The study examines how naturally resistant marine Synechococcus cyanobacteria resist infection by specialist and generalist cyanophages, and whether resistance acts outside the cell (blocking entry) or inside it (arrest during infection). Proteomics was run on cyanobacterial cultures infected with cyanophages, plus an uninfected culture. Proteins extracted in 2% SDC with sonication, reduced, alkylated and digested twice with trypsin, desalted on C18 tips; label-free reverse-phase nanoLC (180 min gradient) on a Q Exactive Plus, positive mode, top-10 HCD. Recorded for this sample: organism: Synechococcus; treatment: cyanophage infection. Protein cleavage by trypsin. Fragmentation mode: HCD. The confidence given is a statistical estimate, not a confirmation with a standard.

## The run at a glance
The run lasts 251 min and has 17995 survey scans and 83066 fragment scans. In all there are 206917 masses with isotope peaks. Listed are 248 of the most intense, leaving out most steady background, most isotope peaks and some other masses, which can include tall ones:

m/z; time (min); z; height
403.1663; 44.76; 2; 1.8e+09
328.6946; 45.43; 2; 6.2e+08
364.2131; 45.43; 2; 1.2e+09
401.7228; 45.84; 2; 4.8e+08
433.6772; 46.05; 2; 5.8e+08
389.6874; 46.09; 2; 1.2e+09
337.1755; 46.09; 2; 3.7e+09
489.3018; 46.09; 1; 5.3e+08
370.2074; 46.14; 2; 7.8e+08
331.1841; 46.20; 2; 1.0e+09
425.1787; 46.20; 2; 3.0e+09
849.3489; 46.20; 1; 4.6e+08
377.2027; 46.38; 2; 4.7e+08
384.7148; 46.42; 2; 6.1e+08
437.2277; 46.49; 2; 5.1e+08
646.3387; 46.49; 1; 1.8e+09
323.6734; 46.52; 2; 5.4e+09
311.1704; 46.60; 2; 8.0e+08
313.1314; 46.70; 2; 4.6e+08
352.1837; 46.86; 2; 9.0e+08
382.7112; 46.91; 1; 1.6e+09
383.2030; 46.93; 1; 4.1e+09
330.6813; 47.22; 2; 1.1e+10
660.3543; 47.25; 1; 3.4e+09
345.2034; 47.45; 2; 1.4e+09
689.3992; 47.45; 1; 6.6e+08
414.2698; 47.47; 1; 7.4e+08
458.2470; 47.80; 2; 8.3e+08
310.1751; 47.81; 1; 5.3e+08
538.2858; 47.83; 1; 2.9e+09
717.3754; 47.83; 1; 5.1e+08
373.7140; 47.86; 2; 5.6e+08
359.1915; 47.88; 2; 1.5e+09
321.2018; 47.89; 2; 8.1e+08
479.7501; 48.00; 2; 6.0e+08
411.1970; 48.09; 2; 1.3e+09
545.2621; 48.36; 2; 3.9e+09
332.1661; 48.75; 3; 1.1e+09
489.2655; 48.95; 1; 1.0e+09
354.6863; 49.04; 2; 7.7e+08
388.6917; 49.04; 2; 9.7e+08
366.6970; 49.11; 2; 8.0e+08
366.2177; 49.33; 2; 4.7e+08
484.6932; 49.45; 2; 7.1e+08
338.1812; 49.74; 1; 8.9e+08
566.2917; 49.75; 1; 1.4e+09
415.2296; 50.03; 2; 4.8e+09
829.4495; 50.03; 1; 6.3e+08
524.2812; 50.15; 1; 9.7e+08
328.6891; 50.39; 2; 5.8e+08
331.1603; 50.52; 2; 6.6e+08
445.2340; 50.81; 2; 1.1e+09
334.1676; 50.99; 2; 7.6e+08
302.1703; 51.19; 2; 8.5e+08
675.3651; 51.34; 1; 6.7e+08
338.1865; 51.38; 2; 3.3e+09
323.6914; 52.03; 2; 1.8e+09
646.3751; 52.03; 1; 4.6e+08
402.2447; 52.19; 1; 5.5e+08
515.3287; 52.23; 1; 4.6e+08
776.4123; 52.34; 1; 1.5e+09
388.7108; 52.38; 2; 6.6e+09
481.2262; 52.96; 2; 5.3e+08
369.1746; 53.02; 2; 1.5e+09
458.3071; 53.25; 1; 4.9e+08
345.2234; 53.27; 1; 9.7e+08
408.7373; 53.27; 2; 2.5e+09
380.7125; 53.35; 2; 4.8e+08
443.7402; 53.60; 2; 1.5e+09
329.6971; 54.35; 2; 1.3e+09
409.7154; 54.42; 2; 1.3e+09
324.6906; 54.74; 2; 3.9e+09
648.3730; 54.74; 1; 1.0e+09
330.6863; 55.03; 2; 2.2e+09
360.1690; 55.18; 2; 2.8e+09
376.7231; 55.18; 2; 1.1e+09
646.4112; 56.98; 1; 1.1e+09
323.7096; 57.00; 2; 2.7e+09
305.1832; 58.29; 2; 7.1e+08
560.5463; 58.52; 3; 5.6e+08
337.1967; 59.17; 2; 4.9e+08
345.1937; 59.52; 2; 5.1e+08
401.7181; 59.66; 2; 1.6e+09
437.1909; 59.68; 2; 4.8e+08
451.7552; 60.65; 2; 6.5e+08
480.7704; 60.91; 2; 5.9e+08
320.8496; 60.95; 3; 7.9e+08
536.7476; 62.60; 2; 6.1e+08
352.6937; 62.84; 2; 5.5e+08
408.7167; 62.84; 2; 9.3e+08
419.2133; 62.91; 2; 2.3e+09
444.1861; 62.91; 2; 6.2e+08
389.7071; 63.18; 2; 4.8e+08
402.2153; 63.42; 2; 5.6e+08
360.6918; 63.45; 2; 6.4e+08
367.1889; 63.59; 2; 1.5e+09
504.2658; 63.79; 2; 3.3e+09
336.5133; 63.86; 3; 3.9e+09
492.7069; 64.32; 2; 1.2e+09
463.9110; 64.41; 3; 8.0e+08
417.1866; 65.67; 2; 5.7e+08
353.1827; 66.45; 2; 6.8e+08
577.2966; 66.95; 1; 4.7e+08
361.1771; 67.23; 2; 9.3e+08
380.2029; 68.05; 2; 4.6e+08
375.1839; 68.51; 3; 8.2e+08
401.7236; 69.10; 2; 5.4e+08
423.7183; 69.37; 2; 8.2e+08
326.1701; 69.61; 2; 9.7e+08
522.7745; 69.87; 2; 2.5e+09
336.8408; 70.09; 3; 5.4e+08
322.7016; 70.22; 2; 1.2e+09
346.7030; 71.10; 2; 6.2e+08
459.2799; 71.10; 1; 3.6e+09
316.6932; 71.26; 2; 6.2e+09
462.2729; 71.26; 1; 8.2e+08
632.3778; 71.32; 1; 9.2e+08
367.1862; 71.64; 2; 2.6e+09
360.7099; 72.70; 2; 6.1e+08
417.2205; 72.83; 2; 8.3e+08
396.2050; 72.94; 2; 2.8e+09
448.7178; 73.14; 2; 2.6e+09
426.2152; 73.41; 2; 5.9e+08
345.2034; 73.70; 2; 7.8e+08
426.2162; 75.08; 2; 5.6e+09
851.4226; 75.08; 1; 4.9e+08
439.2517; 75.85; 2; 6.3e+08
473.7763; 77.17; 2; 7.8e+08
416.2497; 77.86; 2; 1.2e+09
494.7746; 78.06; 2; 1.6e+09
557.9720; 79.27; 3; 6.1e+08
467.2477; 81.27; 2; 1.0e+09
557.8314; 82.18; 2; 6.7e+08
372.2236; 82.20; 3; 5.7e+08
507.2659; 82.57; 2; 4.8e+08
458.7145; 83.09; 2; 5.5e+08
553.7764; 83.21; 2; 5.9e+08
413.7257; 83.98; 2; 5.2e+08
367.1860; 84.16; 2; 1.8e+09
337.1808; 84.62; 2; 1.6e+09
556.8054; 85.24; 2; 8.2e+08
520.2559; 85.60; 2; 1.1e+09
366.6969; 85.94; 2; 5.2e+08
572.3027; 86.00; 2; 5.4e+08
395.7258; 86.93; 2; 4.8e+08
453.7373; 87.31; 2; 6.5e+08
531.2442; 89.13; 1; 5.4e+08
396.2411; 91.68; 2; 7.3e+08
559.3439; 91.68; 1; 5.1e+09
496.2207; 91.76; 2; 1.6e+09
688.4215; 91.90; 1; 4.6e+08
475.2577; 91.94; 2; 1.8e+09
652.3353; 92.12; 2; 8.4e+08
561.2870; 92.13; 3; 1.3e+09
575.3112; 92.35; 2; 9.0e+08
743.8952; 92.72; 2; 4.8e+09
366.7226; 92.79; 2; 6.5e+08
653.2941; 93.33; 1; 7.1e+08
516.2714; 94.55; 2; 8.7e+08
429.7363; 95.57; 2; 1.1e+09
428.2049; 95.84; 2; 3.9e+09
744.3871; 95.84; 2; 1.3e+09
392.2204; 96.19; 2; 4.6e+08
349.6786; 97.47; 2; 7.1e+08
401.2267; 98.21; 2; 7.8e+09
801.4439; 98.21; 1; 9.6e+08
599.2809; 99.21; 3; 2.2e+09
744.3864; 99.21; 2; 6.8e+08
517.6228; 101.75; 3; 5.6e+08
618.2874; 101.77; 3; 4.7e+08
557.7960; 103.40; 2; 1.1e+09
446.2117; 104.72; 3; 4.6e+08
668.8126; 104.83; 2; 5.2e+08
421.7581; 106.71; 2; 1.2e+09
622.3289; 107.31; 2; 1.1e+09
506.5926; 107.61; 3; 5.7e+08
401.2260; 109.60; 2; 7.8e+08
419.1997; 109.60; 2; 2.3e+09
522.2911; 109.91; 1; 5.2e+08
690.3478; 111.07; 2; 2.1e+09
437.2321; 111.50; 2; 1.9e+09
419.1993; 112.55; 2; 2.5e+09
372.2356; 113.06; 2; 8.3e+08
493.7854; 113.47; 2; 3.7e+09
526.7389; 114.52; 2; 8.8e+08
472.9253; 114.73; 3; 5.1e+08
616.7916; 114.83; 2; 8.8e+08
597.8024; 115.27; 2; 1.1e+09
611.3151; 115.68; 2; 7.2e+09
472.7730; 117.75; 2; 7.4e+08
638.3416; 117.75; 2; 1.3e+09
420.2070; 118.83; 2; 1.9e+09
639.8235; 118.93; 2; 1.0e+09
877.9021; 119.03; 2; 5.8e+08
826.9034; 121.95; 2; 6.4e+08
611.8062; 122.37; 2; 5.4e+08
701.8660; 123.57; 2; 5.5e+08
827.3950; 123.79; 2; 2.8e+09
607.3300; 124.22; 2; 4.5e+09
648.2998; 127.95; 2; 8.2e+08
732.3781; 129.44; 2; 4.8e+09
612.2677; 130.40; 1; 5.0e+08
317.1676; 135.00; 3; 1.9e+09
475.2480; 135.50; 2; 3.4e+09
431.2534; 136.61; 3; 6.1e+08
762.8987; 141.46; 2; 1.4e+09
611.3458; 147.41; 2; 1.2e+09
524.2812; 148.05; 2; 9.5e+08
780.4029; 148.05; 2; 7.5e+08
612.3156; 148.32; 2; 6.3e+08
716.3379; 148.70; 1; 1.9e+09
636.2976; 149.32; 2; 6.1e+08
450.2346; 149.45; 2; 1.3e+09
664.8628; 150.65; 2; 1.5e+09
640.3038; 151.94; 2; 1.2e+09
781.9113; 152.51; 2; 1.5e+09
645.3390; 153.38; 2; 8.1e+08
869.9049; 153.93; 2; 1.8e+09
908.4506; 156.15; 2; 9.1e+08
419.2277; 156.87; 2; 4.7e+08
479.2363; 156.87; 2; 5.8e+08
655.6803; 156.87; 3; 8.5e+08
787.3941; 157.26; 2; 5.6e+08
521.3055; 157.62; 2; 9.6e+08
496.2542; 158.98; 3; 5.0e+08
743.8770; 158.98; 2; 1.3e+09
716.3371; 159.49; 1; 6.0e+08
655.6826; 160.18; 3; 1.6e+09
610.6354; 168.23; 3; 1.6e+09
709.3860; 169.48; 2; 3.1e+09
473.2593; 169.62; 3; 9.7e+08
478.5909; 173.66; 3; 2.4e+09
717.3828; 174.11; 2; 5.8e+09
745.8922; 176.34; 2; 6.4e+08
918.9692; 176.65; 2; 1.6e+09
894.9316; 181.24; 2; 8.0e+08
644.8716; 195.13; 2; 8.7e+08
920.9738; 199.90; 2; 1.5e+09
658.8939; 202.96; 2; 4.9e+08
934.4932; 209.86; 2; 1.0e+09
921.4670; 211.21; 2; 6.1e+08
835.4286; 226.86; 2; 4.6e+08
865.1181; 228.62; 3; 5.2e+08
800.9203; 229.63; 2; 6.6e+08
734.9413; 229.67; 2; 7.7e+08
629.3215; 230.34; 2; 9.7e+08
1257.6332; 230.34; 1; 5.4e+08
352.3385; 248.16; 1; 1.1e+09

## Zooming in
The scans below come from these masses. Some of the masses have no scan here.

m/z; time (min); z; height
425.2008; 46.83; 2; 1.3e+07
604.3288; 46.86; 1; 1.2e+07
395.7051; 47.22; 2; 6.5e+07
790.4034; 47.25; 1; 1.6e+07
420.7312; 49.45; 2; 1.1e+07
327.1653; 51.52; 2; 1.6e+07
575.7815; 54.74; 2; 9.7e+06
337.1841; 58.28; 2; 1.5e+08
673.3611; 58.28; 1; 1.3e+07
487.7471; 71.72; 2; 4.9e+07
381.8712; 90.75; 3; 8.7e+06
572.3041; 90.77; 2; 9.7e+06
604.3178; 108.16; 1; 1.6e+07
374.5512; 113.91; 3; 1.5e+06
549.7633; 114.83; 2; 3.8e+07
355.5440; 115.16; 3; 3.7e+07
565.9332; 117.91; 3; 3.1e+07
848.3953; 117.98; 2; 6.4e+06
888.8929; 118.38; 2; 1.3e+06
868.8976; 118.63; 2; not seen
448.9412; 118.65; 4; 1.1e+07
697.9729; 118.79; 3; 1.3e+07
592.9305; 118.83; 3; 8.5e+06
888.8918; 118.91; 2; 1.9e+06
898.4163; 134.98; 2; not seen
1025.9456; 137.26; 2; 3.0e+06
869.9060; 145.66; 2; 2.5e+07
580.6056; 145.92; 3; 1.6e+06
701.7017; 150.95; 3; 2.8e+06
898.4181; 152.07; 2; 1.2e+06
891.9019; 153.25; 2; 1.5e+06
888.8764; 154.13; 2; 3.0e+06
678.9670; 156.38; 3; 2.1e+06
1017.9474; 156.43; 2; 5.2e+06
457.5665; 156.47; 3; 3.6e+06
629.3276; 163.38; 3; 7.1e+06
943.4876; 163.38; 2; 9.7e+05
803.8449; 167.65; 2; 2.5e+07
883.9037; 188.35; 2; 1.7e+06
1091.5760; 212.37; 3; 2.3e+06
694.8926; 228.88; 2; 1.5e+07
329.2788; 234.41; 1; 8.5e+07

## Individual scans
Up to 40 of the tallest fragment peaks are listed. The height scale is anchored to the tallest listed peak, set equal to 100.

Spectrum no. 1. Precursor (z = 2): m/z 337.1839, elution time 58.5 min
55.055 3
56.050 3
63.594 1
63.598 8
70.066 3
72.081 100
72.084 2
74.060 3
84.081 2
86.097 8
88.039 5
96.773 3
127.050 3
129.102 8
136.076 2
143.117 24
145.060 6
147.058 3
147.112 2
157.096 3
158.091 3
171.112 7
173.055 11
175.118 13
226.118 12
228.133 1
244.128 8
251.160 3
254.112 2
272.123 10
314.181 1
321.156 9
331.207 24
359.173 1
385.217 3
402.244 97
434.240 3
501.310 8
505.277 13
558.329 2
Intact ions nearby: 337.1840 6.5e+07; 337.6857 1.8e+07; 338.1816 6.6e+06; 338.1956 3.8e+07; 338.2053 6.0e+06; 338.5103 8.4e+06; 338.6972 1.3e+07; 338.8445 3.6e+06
Explained peaks: {"175.118": "y1", "331.207": "y3", "402.244": "y4", "501.310": "y5", "251.160": "y5++", "558.329": "y6", "173.055": "b2", "272.123": "b3", "158.091": "y1-NH3", "314.181": "y3-NH3", "385.217": "y4-NH3", "254.112": "b3-H2O", "88.039": "a1", "145.060": "a2", "244.128": "a3", "129.102": "internal GV-CO", "143.117": "internal VA-CO", "157.096": "internal GV", "171.112": "internal VA", "228.133": "internal GVA", "72.081": "imm(V)"}
Possible peptides:
1. DGVAGVR (high, 98%)

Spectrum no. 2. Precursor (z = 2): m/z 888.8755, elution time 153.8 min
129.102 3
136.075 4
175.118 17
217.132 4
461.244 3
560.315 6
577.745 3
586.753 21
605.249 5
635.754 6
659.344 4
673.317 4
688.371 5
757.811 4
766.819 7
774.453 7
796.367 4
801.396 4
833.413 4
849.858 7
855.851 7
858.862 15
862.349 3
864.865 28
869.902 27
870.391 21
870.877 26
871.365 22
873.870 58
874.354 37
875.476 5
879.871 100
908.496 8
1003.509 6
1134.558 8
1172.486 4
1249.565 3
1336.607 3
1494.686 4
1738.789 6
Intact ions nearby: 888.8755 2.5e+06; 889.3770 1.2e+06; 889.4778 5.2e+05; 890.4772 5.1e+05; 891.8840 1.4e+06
Explained peaks: no assignments
Possible peptides: unknown

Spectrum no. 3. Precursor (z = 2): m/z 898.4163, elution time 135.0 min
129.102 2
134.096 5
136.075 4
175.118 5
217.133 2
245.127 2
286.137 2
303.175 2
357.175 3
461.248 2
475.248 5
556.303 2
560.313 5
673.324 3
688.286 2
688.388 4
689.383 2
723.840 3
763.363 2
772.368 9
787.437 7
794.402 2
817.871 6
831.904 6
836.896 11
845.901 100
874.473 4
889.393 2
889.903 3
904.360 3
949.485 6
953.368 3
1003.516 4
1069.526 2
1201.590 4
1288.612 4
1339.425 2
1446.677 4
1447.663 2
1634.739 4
Explained peaks: {"175.118": "y1", "303.175": "y2", "560.313": "y5", "787.437": "y7", "874.473": "y8", "1003.516": "y9", "245.127": "b2", "1446.677": "y13-H2O", "1447.663": "y13-NH3", "723.840": "y13-H2O++", "904.360": "b8-H2O", "217.133": "a2", "889.903": "precursor-NH3++"}
Possible peptides:
1. FPSASDM[Carbamidomethyl]ESVQGSIQR (very low, 15%)
2. [Carbamidomethyl]-FPSASDMESVQGSIQR (very low, 15%)
3. FPSASD[Carbamidomethyl]MESVQGSIQR (very low, 10%)
4. none of these (low, 60%)
The doubt is over which residue is modified.

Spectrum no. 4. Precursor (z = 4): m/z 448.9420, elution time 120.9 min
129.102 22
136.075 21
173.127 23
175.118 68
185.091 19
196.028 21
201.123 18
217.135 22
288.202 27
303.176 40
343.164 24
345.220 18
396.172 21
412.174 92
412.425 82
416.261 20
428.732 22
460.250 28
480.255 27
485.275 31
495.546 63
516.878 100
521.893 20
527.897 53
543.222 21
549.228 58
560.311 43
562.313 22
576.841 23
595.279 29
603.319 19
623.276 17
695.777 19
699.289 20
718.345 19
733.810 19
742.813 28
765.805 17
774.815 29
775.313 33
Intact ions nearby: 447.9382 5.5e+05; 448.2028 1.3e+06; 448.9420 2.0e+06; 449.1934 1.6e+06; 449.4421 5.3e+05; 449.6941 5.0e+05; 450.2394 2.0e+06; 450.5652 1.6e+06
Explained peaks: {"175.118": "y1", "303.176": "y2", "416.261": "y3", "560.311": "y5", "695.777": "y12++", "774.815": "y14++", "412.174": "y15++++", "485.275": "y4-H2O", "428.732": "y8-H2O++", "742.813": "y14-CH4SO++", "765.805": "y14-H2O++", "217.135": "a2", "412.425": "y15++++ M+1", "775.313": "y14++ M+1"}
Possible peptides:
1. FPSASDM[Oxidation]ESVQGSIQR with a calcium ion in place of two protons (+37.947 Da) (unlocalised) (low, 40%)
2. none of these (low, 60%)

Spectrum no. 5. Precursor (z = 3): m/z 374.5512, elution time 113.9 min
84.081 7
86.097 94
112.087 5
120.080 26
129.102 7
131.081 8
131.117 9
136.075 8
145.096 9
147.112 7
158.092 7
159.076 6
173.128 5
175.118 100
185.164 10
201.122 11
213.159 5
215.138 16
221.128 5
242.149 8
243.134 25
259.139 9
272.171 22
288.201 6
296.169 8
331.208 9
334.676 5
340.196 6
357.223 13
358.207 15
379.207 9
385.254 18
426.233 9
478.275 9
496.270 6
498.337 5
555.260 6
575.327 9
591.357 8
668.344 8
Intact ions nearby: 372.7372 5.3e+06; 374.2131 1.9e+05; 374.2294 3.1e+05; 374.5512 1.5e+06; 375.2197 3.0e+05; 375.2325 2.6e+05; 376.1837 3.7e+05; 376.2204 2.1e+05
Explained peaks: {"175.118": "y1", "555.260": "y4", "668.344": "y5", "334.676": "y5++", "242.149": "b2", "158.092": "y1-NH3", "496.270": "y8-NH3++", "185.164": "internal LV-CO", "213.159": "internal LV", "379.207": "internal LAH[Carbamidomethyl]", "478.275": "internal VLAH[Carbamidomethyl]", "86.097": "imm(L/I)", "112.087": "imm(R-NH3)"}
Possible peptides:
1. LQLVLAH[Carbamidomethyl]DR (low, 45%)
2. LQLVLAHD[Carbamidomethyl]R (very low, 10%)
3. none of these (low, 45%)
The doubt is over which residue is modified.

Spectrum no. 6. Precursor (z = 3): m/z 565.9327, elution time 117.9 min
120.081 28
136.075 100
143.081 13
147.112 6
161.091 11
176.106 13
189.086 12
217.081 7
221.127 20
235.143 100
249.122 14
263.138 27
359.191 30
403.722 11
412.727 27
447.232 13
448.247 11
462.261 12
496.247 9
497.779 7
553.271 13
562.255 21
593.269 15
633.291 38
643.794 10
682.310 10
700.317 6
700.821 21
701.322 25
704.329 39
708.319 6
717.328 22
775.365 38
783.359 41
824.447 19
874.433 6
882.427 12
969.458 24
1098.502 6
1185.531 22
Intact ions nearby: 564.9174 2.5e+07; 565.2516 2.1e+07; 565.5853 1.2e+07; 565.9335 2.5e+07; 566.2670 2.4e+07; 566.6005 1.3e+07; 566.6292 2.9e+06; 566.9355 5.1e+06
Explained peaks: {"147.112": "y1", "359.191": "y3", "496.247": "y4", "553.271": "y5", "682.310": "y6", "783.359": "y7", "882.427": "y8", "969.458": "y9", "1098.502": "y10", "1185.531": "y11", "593.269": "y11++", "643.794": "y12++", "717.328": "y13++", "263.138": "b2", "708.319": "y13-H2O++", "235.143": "a2", "161.091": "internal TS-CO", "189.086": "internal TS", "217.081": "internal SE", "221.127": "internal FT-CO", "249.122": "internal FT", "120.081": "imm(F)", "136.075": "imm(Y)"}
Possible peptides:
1. YVFTSESVTEGHPDK (high, 99%)

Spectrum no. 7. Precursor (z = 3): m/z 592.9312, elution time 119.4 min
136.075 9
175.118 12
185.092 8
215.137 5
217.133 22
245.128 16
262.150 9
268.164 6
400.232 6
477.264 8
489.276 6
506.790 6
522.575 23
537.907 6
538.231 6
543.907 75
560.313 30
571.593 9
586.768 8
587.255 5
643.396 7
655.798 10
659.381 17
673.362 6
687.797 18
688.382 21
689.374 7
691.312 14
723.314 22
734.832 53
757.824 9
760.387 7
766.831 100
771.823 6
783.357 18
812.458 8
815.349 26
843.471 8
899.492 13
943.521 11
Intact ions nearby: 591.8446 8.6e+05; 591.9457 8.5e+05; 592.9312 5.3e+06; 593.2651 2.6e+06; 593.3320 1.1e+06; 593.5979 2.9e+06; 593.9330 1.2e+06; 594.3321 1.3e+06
Explained peaks: {"175.118": "y1", "560.313": "y5", "586.768": "y10++", "687.797": "y12++", "723.314": "y13++", "766.831": "y14++", "543.907": "y15+++", "245.128": "b2", "655.798": "y12-CH4SO++", "691.312": "y13-CH4SO++", "734.832": "y14-CH4SO++", "757.824": "y14-H2O++", "217.133": "a2", "571.593": "precursor-CH4SO+++", "587.255": "precursor-NH3+++", "185.092": "internal PS"}
Possible peptides:
1. FPSASDM[Oxidation]ESVQGSIQR with a sodium ion in place of a proton (+21.982 Da) (unlocalised) (fairly high, 90%)

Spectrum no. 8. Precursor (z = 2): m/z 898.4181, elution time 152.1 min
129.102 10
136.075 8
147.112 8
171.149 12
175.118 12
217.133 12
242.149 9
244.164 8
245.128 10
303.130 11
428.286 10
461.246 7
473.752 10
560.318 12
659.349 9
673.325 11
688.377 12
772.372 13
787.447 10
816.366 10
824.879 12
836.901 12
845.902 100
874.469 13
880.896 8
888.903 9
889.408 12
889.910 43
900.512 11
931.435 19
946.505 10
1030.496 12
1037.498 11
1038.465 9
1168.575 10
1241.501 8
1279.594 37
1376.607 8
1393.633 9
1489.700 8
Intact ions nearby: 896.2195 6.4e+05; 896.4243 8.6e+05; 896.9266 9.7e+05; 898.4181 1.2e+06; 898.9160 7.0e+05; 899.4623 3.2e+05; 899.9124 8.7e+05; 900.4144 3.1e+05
Explained peaks: {"175.118": "y1", "560.318": "y5", "688.377": "y6", "787.447": "y7", "874.469": "y8", "1393.633": "y12", "824.879": "y15++", "245.128": "b2", "1376.607": "y12-NH3", "816.366": "y15-NH3++", "217.133": "a2", "889.408": "precursor-H2O++", "889.910": "precursor-NH3++"}
Possible peptides:
1. FPSASDM[Carbamidomethyl]ESVQGSIQR (low, 45%)
2. FPSASDME[Carbamidomethyl]SVQGSIQR (very low, 15%)
3. FPSASD[Carbamidomethyl]MESVQGSIQR (very low, 15%)
4. none of these (very low, 25%)
The doubt is over which residue is modified.

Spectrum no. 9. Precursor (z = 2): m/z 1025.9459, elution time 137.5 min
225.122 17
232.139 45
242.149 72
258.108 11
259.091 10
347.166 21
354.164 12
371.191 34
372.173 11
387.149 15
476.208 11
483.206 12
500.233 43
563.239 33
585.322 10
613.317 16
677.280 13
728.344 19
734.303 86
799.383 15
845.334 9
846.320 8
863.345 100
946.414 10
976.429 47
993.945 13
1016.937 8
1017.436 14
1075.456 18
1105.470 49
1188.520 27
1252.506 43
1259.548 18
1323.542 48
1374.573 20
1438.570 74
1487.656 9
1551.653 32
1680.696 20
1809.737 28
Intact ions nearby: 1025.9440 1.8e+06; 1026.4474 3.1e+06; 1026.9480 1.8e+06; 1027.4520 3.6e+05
Explained peaks: {"232.139": "y2", "347.166": "y3", "476.208": "y4", "563.239": "y5", "677.280": "y6", "734.303": "y7", "863.345": "y8", "976.429": "y9", "1105.470": "y10", "1252.506": "y11", "1323.542": "y12", "1438.570": "y13", "1551.653": "y14", "1680.696": "y15", "1809.737": "y16", "242.149": "b2", "371.191": "b3", "500.233": "b4", "613.317": "b5", "728.344": "b6", "799.383": "b7", "946.414": "b8", "1075.456": "b9", "845.334": "y8-H2O", "846.320": "y8-NH3", "1259.548": "y12-CH4SO", "1374.573": "y13-CH4SO", "1487.656": "y14-CH4SO", "225.122": "b2-NH3", "354.164": "b3-NH3", "483.206": "b4-NH3", "585.322": "a5", "993.945": "precursor-CH4SO++", "1016.937": "precursor-H2O++", "1017.436": "precursor-NH3++", "258.108": "internal QE", "259.091": "internal EE", "372.173": "internal EEL", "387.149": "internal QEE"}
Possible peptides:
1. LQEELDAM[Oxidation]EIEGNSEDGR (high, 99%)

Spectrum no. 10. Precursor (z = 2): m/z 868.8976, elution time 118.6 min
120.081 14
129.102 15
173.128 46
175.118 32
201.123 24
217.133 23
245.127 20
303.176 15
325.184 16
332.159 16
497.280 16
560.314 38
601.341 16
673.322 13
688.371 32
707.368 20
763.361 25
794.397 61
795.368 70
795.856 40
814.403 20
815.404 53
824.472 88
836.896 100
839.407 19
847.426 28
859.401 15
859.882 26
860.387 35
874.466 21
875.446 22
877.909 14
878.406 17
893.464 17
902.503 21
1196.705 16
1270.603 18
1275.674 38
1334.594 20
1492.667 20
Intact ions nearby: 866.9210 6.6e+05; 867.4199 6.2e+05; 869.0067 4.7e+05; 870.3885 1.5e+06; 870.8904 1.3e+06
Explained peaks: {"175.118": "y1", "303.176": "y2", "560.314": "y5", "688.371": "y6", "874.466": "y8", "1334.594": "y12", "1492.667": "y14", "795.368": "y15++", "245.127": "b2", "332.159": "b3", "1270.603": "y12-CH4SO", "763.361": "y15-CH4SO++", "217.133": "a2", "836.896": "precursor-CH4SO++", "860.387": "precursor-NH3++", "120.081": "imm(F)"}
Possible peptides:
1. FPSASDM[Oxidation]E[Dehydrated]SVQGSIQR (low, 45%)
2. FPSASD[Dehydrated]M[Oxidation]ESVQGSIQR (very low, 30%)
3. FPSAS[Dehydrated]DM[Oxidation]ESVQGSIQR (very low, 15%)
The doubt is over which residue is modified.

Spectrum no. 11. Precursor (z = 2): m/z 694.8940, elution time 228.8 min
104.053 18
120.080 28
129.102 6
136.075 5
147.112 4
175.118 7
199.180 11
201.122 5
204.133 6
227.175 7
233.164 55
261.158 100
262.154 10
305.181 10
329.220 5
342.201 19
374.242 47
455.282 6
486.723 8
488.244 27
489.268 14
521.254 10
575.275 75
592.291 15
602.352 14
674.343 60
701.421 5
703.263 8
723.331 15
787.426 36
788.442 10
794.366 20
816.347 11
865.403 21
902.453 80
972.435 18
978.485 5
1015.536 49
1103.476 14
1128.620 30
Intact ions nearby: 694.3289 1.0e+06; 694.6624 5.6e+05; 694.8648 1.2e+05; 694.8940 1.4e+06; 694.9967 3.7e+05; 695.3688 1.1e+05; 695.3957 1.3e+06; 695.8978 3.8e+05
Explained peaks: {"175.118": "y1", "488.244": "y4", "575.275": "y5", "674.343": "y6", "787.426": "y7", "902.453": "y8", "1015.536": "y9", "1128.620": "y10", "261.158": "b2", "374.242": "b3", "602.352": "b5", "233.164": "a2", "199.180": "internal LL-CO", "227.175": "internal LL", "342.201": "internal LLD", "455.282": "internal LLDL", "489.268": "internal FLLD", "120.080": "imm(F)"}
Possible peptides:
1. LFLLDLVSPESR (high, 99%)

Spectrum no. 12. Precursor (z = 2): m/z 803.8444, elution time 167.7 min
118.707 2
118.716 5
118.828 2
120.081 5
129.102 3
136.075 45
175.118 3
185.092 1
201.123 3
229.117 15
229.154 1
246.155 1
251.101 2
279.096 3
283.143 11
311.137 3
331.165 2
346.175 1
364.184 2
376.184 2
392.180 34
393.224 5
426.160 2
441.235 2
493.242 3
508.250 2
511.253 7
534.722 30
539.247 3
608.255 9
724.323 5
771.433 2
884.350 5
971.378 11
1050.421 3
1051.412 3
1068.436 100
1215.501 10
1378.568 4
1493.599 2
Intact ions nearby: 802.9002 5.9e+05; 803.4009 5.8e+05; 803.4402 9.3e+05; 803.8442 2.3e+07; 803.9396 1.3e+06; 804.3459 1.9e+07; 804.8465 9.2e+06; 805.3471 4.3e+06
Explained peaks: {"175.118": "y1", "246.155": "y2", "393.224": "y3", "508.250": "y4", "724.323": "y6", "884.350": "y7", "971.378": "y8", "1068.436": "y9", "534.722": "y9++", "1215.501": "y10", "608.255": "y10++", "1378.568": "y11", "1493.599": "y12", "229.117": "b2", "392.180": "b3", "539.247": "b4", "1050.421": "y9-H2O", "1051.412": "y9-NH3", "201.123": "a2", "364.184": "a3", "511.253": "a4", "185.092": "internal PS", "251.101": "internal DY-CO", "279.096": "internal DY", "283.143": "internal YF-CO", "311.137": "internal YF", "120.081": "imm(F)", "136.075": "imm(Y)"}
Possible peptides:
1. IDYFPSC[Carbamidomethyl]SEDFAR (high, 99%)

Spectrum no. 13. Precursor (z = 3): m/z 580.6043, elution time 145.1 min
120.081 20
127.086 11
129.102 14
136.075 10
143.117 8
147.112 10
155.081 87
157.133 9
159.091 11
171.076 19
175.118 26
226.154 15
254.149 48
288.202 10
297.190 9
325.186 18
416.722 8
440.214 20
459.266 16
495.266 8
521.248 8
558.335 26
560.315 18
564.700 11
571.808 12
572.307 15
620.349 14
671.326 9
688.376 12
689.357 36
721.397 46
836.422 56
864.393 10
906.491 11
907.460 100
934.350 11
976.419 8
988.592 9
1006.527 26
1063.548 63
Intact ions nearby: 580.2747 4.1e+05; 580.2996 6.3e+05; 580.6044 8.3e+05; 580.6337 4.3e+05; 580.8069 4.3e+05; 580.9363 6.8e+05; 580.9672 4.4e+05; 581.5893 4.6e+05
Explained peaks: {"175.118": "y1", "560.315": "y5", "688.376": "y6", "934.350": "b9-H2O", "120.081": "imm(F)"}
Possible peptides:
1. FPSASDMESVQGSIQR selected as M+1 (very low, 30%)
2. FPSASDMESVQ[Deamidated]GSIQR (very low, 25%)
3. none of these (low, 45%)
The 1 Da shift has two readings: isotope or deamidation.

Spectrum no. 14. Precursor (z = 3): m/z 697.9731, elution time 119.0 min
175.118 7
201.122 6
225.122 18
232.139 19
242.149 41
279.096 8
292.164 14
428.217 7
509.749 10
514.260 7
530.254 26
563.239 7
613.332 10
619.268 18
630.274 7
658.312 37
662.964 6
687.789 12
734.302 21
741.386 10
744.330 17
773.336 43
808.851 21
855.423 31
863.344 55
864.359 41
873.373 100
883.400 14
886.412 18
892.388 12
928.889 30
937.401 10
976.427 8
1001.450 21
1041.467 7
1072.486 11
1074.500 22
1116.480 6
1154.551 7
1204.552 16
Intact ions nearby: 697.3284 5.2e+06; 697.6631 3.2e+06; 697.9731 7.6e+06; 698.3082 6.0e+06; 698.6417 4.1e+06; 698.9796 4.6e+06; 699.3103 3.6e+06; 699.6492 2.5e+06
Explained peaks: no assignments
Possible peptides: no confident match

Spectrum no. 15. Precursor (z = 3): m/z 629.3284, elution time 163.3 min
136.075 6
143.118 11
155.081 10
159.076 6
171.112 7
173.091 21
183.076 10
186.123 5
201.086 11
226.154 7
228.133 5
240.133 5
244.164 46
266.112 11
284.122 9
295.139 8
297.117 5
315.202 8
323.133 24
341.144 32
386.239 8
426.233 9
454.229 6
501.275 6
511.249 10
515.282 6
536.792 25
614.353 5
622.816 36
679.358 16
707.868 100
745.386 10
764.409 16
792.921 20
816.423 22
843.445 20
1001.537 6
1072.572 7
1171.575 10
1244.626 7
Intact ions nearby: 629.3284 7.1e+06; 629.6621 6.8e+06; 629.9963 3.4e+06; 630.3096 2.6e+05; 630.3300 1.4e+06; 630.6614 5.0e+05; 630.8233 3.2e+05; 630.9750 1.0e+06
Explained peaks: {"244.164": "y2", "315.202": "y3", "386.239": "y4", "515.282": "y5", "614.353": "y6", "745.386": "y7", "816.423": "y8", "1001.537": "y9", "501.275": "y9++", "1072.572": "y10", "536.792": "y10++", "1244.626": "y12", "622.816": "y12++", "679.358": "y13++", "707.868": "y14++", "764.409": "y15++", "792.921": "y16++", "843.445": "y17++", "201.086": "b2", "226.154": "y2-H2O", "183.076": "b2-H2O", "284.122": "b3-H2O", "341.144": "b4-H2O", "454.229": "b5-H2O", "511.249": "b6-H2O", "173.091": "a2", "143.118": "internal GL-CO", "159.076": "internal TG", "171.112": "internal GL", "228.133": "internal GLG", "240.133": "internal AAP"}
Possible peptides:
1. EATGLGLGDAK[Carbamidomethyl]AMVEAAPK (fairly high, 90%)

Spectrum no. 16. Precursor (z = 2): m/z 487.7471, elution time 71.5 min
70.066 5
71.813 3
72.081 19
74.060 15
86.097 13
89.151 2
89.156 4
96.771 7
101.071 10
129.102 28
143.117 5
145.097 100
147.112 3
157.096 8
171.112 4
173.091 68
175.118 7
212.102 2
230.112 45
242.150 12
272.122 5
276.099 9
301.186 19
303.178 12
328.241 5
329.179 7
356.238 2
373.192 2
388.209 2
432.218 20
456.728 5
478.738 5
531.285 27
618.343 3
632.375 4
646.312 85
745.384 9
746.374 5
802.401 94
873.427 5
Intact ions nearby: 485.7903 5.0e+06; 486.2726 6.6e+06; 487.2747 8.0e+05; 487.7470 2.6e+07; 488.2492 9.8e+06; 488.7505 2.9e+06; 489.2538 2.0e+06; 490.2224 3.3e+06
Explained peaks: {"175.118": "y1", "303.178": "y3", "432.218": "y4", "531.285": "y5", "646.312": "y6", "745.384": "y7", "373.192": "y7++", "802.401": "y8", "173.091": "b2", "230.112": "b3", "329.179": "b4", "212.102": "b3-H2O", "74.060": "a1", "145.097": "a2", "301.186": "a4", "478.738": "precursor-H2O++", "129.102": "internal GV-CO", "157.096": "internal GV", "272.122": "internal GVD", "72.081": "imm(V)"}
Possible peptides:
1. TAGVDVEAGR (high, 99%)

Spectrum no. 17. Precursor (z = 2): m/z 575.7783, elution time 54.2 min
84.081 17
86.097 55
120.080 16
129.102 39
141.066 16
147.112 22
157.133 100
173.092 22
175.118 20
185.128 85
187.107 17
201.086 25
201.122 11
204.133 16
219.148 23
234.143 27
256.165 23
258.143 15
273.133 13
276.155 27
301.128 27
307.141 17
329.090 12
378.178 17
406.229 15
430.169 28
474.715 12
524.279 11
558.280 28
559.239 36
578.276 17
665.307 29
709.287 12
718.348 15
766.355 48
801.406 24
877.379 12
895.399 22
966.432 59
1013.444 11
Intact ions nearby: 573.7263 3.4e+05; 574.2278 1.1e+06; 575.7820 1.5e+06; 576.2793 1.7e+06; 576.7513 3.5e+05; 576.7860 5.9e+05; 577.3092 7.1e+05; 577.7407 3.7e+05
Explained peaks: {"204.133": "y1", "406.229": "y3", "578.276": "y5", "665.307": "y6", "766.355": "y7", "895.399": "y8", "966.432": "y9", "185.128": "b2", "256.165": "b3", "187.107": "y1-NH3", "877.379": "y8-H2O", "474.715": "y9-H2O++", "157.133": "a2", "173.092": "internal AE-CO", "201.086": "internal AE", "86.097": "imm(L/I)"}
Possible peptides:
1. ALAETSGDTTK[Carbamidomethyl] (very low, 35%)
2. none of these (medium, 65%)

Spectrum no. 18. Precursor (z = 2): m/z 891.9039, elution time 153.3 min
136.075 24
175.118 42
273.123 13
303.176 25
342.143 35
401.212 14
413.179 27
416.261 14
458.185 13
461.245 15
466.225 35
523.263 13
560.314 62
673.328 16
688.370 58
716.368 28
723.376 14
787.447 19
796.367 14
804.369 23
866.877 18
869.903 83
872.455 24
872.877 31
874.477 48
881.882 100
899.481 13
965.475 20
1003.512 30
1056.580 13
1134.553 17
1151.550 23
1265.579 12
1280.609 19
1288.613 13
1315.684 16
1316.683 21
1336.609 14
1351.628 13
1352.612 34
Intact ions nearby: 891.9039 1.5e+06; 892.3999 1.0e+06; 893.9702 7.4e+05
Explained peaks: {"175.118": "y1", "303.176": "y2", "416.261": "y3", "560.314": "y5", "688.370": "y6", "787.447": "y7", "874.477": "y8", "1003.512": "y9", "1265.579": "y11", "1352.612": "y12", "804.369": "y15++", "273.123": "b2", "1288.613": "y12-CH4SO", "342.143": "b3-H2O", "413.179": "b4-H2O", "458.185": "internal PSASD"}
Possible peptides:
1. [Formyl]-FPSASDM[Oxidation]ESVQGSIQR (fairly high, 85%)
2. none of these (very low, 15%)

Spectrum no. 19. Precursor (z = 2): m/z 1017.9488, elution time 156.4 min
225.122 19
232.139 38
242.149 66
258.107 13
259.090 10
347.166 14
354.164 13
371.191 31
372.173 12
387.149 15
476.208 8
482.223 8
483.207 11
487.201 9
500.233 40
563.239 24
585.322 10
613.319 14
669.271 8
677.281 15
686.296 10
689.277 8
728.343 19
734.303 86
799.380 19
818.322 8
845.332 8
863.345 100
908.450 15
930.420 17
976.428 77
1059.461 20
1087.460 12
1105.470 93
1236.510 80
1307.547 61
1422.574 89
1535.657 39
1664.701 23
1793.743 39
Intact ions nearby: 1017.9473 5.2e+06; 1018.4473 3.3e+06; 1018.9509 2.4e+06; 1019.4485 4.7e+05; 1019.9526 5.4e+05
Relative to scan 9, the neutral mass is about 15.99 Da lighter. The peaks in common include scan 9's y3, y4, y5, y6, y7, y8, y9 and y10. Shifted by that mass: scan 9's b8 to 930.420, b9 to 1059.461, y11 to 1236.510, y12 to 1307.547, y13 to 1422.574.
Explained peaks: {"232.139": "y2", "347.166": "y3", "476.208": "y4", "563.239": "y5", "677.281": "y6", "734.303": "y7", "863.345": "y8", "976.428": "y9", "1105.470": "y10", "1236.510": "y11", "1307.547": "y12", "1422.574": "y13", "1535.657": "y14", "1664.701": "y15", "1793.743": "y16", "242.149": "b2", "371.191": "b3", "500.233": "b4", "613.319": "b5", "728.343": "b6", "799.380": "b7", "930.420": "b8", "1059.461": "b9", "845.332": "y8-H2O", "1087.460": "y10-H2O", "225.122": "b2-NH3", "354.164": "b3-NH3", "482.223": "b4-H2O", "483.207": "b4-NH3", "585.322": "a5", "258.107": "internal QE", "259.090": "internal EE", "372.173": "internal EEL", "387.149": "internal QEE", "487.201": "internal EELD"}
Possible peptides:
1. LQEELDAMEIEGNSEDGR (high, 99%)

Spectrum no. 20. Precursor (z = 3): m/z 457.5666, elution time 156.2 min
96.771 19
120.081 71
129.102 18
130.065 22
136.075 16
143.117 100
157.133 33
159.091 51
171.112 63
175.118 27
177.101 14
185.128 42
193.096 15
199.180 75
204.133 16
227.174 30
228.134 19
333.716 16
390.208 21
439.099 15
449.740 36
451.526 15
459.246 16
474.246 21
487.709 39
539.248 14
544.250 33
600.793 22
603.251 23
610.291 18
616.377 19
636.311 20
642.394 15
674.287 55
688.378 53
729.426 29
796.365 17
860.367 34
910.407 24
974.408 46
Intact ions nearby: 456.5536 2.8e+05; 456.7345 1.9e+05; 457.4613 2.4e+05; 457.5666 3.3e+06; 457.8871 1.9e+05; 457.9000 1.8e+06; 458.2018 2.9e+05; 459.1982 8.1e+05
Explained peaks: {"204.133": "y2", "603.251": "y5", "674.287": "y6", "860.367": "y7", "974.408": "y8", "487.709": "y8++", "544.250": "y9++", "600.793": "y10++", "636.311": "y11++", "171.112": "b2", "129.102": "y1-H2O", "610.291": "y6-CH4SO", "796.365": "y7-CH4SO", "910.407": "y8-CH4SO", "143.117": "a2", "157.133": "internal AL-CO", "185.128": "internal AL", "199.180": "internal LL-CO", "227.174": "internal LL", "228.134": "internal LN", "159.091": "imm(W)"}
Possible peptides:
1. VALLNWAM[Oxidation]DHGK (high, 99%)

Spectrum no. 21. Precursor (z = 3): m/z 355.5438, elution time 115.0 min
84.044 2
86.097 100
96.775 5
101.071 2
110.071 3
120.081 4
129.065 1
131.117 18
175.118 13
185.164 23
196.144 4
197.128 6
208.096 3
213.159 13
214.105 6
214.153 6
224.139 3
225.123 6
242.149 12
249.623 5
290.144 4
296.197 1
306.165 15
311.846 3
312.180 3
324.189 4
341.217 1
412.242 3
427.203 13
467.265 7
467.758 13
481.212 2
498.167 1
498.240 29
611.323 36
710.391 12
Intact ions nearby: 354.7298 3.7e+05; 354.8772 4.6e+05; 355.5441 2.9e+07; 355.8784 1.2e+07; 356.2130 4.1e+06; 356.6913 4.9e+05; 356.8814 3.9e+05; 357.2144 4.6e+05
Explained peaks: {"175.118": "y1", "290.144": "y2", "427.203": "y3", "214.105": "y3++", "498.240": "y4", "249.623": "y4++", "611.323": "y5", "306.165": "y5++", "710.391": "y6", "412.242": "y7++", "242.149": "b2", "481.212": "y4-NH3", "467.265": "y8-H2O++", "467.758": "y8-NH3++", "224.139": "b2-H2O", "225.123": "b2-NH3", "214.153": "a2", "185.164": "internal LV-CO", "213.159": "internal LV", "341.217": "internal QLV", "84.044": "imm(Q-NH3)", "86.097": "imm(L/I)", "101.071": "imm(Q)", "110.071": "imm(H)"}
Possible peptides:
1. LQLVLAHDR (high, 99%)

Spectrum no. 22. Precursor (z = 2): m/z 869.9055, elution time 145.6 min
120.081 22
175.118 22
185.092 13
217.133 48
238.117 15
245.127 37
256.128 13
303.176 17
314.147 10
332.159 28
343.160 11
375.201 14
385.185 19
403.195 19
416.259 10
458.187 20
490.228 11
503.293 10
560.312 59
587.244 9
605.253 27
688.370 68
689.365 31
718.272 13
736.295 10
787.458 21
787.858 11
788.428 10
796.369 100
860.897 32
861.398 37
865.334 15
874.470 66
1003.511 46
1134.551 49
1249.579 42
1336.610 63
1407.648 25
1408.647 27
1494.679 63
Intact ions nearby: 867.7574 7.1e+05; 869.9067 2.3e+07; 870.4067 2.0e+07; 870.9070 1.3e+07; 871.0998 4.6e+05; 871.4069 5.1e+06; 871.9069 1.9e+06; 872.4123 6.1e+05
Relative to scan 7, this peptide measures about 37.98 Da lighter. Shared peaks include that scan's b2, y1 and y5.
Explained peaks: {"175.118": "y1", "303.176": "y2", "416.259": "y3", "503.293": "y4", "560.312": "y5", "688.370": "y6", "874.470": "y8", "1003.511": "y9", "1134.551": "y10", "1249.579": "y11", "1336.610": "y12", "1407.648": "y13", "1494.679": "y14", "796.369": "y15++", "245.127": "b2", "332.159": "b3", "403.195": "b4", "490.228": "b5", "605.253": "b6", "736.295": "b7", "865.334": "b8", "787.858": "y15-NH3++", "314.147": "b3-H2O", "385.185": "b4-H2O", "587.244": "b6-H2O", "217.133": "a2", "375.201": "a4", "860.897": "precursor-H2O++", "861.398": "precursor-NH3++", "185.092": "internal PS", "238.117": "internal PSA-H2O", "256.128": "internal PSA", "343.160": "internal PSAS", "458.187": "internal PSASD", "120.081": "imm(F)", "1408.647": "y13 M+1"}
Possible peptides:
1. FPSASDMESVQGSIQR (high, 99%)

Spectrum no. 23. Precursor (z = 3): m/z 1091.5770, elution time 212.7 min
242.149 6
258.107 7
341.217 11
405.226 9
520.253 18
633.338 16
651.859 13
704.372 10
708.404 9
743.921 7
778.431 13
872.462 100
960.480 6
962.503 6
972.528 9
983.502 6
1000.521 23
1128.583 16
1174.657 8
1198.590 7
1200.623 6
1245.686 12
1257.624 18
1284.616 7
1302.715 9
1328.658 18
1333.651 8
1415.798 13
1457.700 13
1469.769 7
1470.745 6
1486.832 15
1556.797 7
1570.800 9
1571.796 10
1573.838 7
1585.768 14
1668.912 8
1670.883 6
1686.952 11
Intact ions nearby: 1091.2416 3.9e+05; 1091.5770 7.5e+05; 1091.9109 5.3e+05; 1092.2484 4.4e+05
Explained peaks: no assignments
Possible peptides: none found

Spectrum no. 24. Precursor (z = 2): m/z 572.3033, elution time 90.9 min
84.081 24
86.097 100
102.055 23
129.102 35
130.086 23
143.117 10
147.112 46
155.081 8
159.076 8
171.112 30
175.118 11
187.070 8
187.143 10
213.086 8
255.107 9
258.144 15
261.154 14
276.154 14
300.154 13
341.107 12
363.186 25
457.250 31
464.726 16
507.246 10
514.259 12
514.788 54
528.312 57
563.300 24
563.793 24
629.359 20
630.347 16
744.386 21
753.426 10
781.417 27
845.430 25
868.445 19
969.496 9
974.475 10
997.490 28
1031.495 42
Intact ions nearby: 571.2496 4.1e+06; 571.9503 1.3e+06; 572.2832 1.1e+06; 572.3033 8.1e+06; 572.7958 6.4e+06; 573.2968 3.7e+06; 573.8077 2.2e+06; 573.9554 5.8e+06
Explained peaks: {"147.112": "y1", "276.154": "y2", "363.186": "y3", "630.347": "y6", "514.788": "y9++", "514.259": "b4", "781.417": "b7", "868.445": "b8", "997.490": "b9", "129.102": "y1-H2O", "130.086": "y1-NH3", "258.144": "y2-H2O", "255.107": "b2-NH3", "753.426": "a7", "969.496": "a9", "563.300": "precursor-H2O++", "563.793": "precursor-NH3++", "155.081": "internal GP", "159.076": "internal EG-CO", "187.070": "internal EG", "300.154": "internal LEG", "84.081": "imm(K-NH3)", "86.097": "imm(L/I)", "102.055": "imm(E)"}
Possible peptides:
1. DRLEGPLSEK (high, 99%)

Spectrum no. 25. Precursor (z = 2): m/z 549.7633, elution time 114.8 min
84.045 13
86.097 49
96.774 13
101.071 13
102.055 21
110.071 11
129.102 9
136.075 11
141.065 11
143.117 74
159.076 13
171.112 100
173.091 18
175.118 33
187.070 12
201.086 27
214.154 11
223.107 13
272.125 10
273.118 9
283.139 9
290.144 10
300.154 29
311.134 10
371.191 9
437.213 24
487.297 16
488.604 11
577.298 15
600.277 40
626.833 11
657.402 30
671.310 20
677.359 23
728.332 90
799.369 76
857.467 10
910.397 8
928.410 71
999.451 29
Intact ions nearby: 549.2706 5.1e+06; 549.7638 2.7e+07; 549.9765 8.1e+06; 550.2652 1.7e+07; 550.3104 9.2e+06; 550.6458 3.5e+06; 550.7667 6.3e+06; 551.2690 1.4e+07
Explained peaks: {"175.118": "y1", "290.144": "y2", "437.213": "y3", "600.277": "y4", "671.310": "y5", "728.332": "y6", "799.369": "y7", "928.410": "y8", "999.451": "y9", "171.112": "b2", "300.154": "b3", "371.191": "b4", "273.118": "y2-NH3", "910.397": "y8-H2O", "143.117": "a2", "173.091": "internal AE-CO", "201.086": "internal AE", "272.125": "internal AEA", "84.045": "imm(E-H2O)", "102.055": "imm(E)", "136.075": "imm(Y)"}
Possible peptides:
1. VAEAGAYFDR (high, 99%)

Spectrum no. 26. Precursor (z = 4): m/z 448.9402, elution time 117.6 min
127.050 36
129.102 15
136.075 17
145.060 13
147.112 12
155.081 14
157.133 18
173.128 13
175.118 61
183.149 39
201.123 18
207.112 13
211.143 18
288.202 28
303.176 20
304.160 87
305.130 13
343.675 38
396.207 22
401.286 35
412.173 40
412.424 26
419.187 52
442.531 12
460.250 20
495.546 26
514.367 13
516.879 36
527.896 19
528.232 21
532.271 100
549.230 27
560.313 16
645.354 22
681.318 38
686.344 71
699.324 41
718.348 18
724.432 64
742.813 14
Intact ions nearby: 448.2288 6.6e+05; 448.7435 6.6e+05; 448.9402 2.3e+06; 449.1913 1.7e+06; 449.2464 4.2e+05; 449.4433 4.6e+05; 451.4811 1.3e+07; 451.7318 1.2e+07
Explained peaks: no assignments
Possible peptides: none found

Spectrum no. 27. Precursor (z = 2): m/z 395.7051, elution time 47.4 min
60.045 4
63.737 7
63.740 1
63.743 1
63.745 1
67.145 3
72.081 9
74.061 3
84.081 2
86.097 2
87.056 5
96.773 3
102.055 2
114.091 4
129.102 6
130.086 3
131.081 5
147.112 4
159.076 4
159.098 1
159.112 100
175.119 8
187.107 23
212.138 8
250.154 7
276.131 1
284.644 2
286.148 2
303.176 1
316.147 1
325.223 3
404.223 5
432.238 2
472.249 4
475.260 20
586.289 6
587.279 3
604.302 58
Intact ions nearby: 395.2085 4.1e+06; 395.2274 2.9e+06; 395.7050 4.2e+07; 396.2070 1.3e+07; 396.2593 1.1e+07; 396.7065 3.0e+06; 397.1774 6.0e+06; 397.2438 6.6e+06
Explained peaks: {"175.119": "y1", "303.176": "y2", "404.223": "y3", "475.260": "y4", "604.302": "y5", "187.107": "b2", "316.147": "b3", "286.148": "y2-NH3", "586.289": "y5-H2O", "587.279": "y5-NH3", "60.045": "a1", "159.112": "a2", "72.081": "imm(V)", "74.061": "imm(T)", "102.055": "imm(E)"}
Possible peptides:
1. SVEATQR (high, 99%)

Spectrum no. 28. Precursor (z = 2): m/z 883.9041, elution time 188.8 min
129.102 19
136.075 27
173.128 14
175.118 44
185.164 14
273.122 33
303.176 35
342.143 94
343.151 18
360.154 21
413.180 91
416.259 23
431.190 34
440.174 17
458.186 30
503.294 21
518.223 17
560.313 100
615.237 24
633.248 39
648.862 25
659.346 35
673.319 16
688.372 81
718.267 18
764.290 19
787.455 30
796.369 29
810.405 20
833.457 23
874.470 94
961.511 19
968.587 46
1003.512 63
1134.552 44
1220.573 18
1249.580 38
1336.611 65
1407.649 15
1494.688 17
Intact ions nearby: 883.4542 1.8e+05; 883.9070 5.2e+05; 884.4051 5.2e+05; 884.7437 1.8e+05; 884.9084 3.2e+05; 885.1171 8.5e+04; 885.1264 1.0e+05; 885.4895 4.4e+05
Relative to scan 18, the neutral mass is about 16.00 Da lighter. The peaks in common include that scan's b2, y1, y2, y3, y5, y6, y8 and y9. Moved by the same mass, divided by the ion's charge: scan 18's y11 to 1249.580, y12 to 1336.611, y15++ to 796.369.
Explained peaks: {"175.118": "y1", "303.176": "y2", "416.259": "y3", "503.294": "y4", "560.313": "y5", "688.372": "y6", "874.470": "y8", "1003.512": "y9", "1134.552": "y10", "1249.580": "y11", "1336.611": "y12", "1407.649": "y13", "1494.688": "y14", "796.369": "y15++", "273.122": "b2", "360.154": "b3", "431.190": "b4", "518.223": "b5", "633.248": "b6", "764.290": "b7", "342.143": "b3-H2O", "413.180": "b4-H2O", "615.237": "b6-H2O", "458.186": "internal PSASD"}
Possible peptides:
1. [Formyl]-FPSASDMESVQGSIQR (fairly high, 90%)

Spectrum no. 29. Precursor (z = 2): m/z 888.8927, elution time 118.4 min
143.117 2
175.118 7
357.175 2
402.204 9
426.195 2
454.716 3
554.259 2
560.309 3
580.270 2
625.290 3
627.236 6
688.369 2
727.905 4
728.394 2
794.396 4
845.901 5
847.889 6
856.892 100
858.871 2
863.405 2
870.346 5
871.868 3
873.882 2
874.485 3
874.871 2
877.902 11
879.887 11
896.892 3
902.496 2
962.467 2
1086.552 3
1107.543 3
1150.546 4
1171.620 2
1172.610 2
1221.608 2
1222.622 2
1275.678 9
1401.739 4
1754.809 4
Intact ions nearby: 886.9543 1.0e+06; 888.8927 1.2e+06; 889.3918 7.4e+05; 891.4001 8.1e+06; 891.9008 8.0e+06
Explained peaks: {"175.118": "y1", "560.309": "y5", "688.369": "y6", "1150.546": "y10", "627.236": "b6", "1086.552": "y10-CH4SO", "856.892": "precursor-CH4SO++", "879.887": "precursor-H2O++"}
Possible peptides:
1. FPSASDM[Oxidation]ESVQGSIQR + a sodium ion in place of a proton (+21.982 Da) (site open) (low, 40%)
2. none of these (low, 60%)

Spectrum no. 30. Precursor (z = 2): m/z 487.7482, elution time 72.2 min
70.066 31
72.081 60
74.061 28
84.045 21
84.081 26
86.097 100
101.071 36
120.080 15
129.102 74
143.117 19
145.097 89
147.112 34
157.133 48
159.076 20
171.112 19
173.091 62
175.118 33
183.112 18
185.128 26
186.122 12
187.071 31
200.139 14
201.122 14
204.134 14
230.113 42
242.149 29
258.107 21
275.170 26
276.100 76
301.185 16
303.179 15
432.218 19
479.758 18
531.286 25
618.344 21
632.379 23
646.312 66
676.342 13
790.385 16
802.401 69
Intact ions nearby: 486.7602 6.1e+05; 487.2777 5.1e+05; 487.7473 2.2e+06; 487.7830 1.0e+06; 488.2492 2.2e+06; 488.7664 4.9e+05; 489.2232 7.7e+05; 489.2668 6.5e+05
Same precursor as scan 16. The peaks in common include scan 16's b2, b3, y1, y3, y4, y5, y6 and y8.
Explained peaks: {"175.118": "y1", "303.179": "y3", "432.218": "y4", "531.286": "y5", "646.312": "y6", "802.401": "y8", "173.091": "b2", "230.113": "b3", "74.061": "a1", "145.097": "a2", "258.107": "internal EAG", "72.081": "imm(V)", "84.045": "imm(E-H2O)"}
Possible peptides:
1. TAGVDVEAGR (high, 99%)

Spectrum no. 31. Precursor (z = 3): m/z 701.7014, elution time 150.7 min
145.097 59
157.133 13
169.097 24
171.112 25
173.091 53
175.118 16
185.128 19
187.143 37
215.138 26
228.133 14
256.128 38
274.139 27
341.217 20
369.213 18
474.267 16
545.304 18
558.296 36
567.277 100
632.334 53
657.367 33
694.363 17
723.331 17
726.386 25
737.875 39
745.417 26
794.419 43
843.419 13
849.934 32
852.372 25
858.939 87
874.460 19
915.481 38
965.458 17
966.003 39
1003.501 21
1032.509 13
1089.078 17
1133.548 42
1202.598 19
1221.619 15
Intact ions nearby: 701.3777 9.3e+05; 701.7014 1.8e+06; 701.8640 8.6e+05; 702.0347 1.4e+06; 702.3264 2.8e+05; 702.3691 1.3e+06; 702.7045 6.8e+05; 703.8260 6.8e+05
Explained peaks: {"474.267": "y4", "545.304": "y5", "632.334": "y6", "745.417": "y7", "874.460": "y8", "1003.501": "y9", "1202.598": "y11", "694.363": "y12++", "737.875": "y13++", "794.419": "y14++", "858.939": "y15++", "915.481": "y16++", "966.003": "y17++", "173.091": "b2", "274.139": "b3", "849.934": "y15-H2O++", "256.128": "b3-H2O", "369.213": "b4-H2O", "145.097": "a2", "187.143": "internal TI-CO", "215.138": "internal TI"}
Possible peptides:
1. TATIELSK[Carbamidomethyl]AQEELSAAQQK (fairly high, 90%)

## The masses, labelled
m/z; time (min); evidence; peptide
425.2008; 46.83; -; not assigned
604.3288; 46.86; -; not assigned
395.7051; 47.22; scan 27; SVEATQR
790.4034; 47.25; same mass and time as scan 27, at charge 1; SVEATQR
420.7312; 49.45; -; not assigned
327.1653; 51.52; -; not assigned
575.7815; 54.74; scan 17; ALAETSGDTTK[Carbamidomethyl] (only a guess)
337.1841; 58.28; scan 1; DGVAGVR
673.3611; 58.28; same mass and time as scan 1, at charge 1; DGVAGVR
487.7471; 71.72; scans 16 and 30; TAGVDVEAGR
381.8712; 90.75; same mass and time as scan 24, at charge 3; DRLEGPLSEK
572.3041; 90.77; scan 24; DRLEGPLSEK
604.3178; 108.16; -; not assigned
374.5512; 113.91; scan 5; LQLVLAH[Carbamidomethyl]DR (only a guess)
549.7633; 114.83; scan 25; VAEAGAYFDR
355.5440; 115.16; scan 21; LQLVLAHDR
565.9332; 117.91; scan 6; YVFTSESVTEGHPDK
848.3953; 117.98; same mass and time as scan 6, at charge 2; YVFTSESVTEGHPDK
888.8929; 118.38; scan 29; FPSASDM[Oxidation]ESVQGSIQR with a sodium ion in place of a proton (+21.982 Da); the site is not settled (only a guess)
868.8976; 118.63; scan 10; FPSASDM[Oxidation]E[Dehydrated]SVQGSIQR (site uncertain)
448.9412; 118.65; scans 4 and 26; FPSASDM[Oxidation]ESVQGSIQR with a calcium ion in place of two protons (+37.947 Da) (unlocalised) (only a guess)
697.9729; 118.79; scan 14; not assigned
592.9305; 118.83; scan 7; FPSASDM[Oxidation]ESVQGSIQR + a sodium ion in place of a proton (+21.982 Da) (site open)
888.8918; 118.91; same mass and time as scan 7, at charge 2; FPSASDM[Oxidation]ESVQGSIQR with a sodium ion in place of a proton (+21.982 Da) (unlocalised)
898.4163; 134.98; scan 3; FPSASDM[Carbamidomethyl]ESVQGSIQR (only a guess)
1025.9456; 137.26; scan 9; LQEELDAM[Oxidation]EIEGNSEDGR
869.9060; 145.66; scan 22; FPSASDMESVQGSIQR
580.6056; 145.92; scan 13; FPSASDMESVQGSIQR selected as M+1 (only a guess)
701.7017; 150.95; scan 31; TATIELSK[Carbamidomethyl]AQEELSAAQQK
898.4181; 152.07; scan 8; FPSASDM[Carbamidomethyl]ESVQGSIQR (only a guess)
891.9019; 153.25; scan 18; [Formyl]-FPSASDM[Oxidation]ESVQGSIQR
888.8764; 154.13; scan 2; not assigned
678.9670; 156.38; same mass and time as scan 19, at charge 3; LQEELDAMEIEGNSEDGR
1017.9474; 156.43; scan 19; LQEELDAMEIEGNSEDGR
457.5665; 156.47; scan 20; VALLNWAM[Oxidation]DHGK
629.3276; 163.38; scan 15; EATGLGLGDAK[Carbamidomethyl]AMVEAAPK
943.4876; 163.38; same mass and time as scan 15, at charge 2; EATGLGLGDAK[Carbamidomethyl]AMVEAAPK
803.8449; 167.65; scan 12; IDYFPSC[Carbamidomethyl]SEDFAR
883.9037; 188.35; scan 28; [Formyl]-FPSASDMESVQGSIQR
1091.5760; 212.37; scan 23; not assigned
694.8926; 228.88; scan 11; LFLLDLVSPESR
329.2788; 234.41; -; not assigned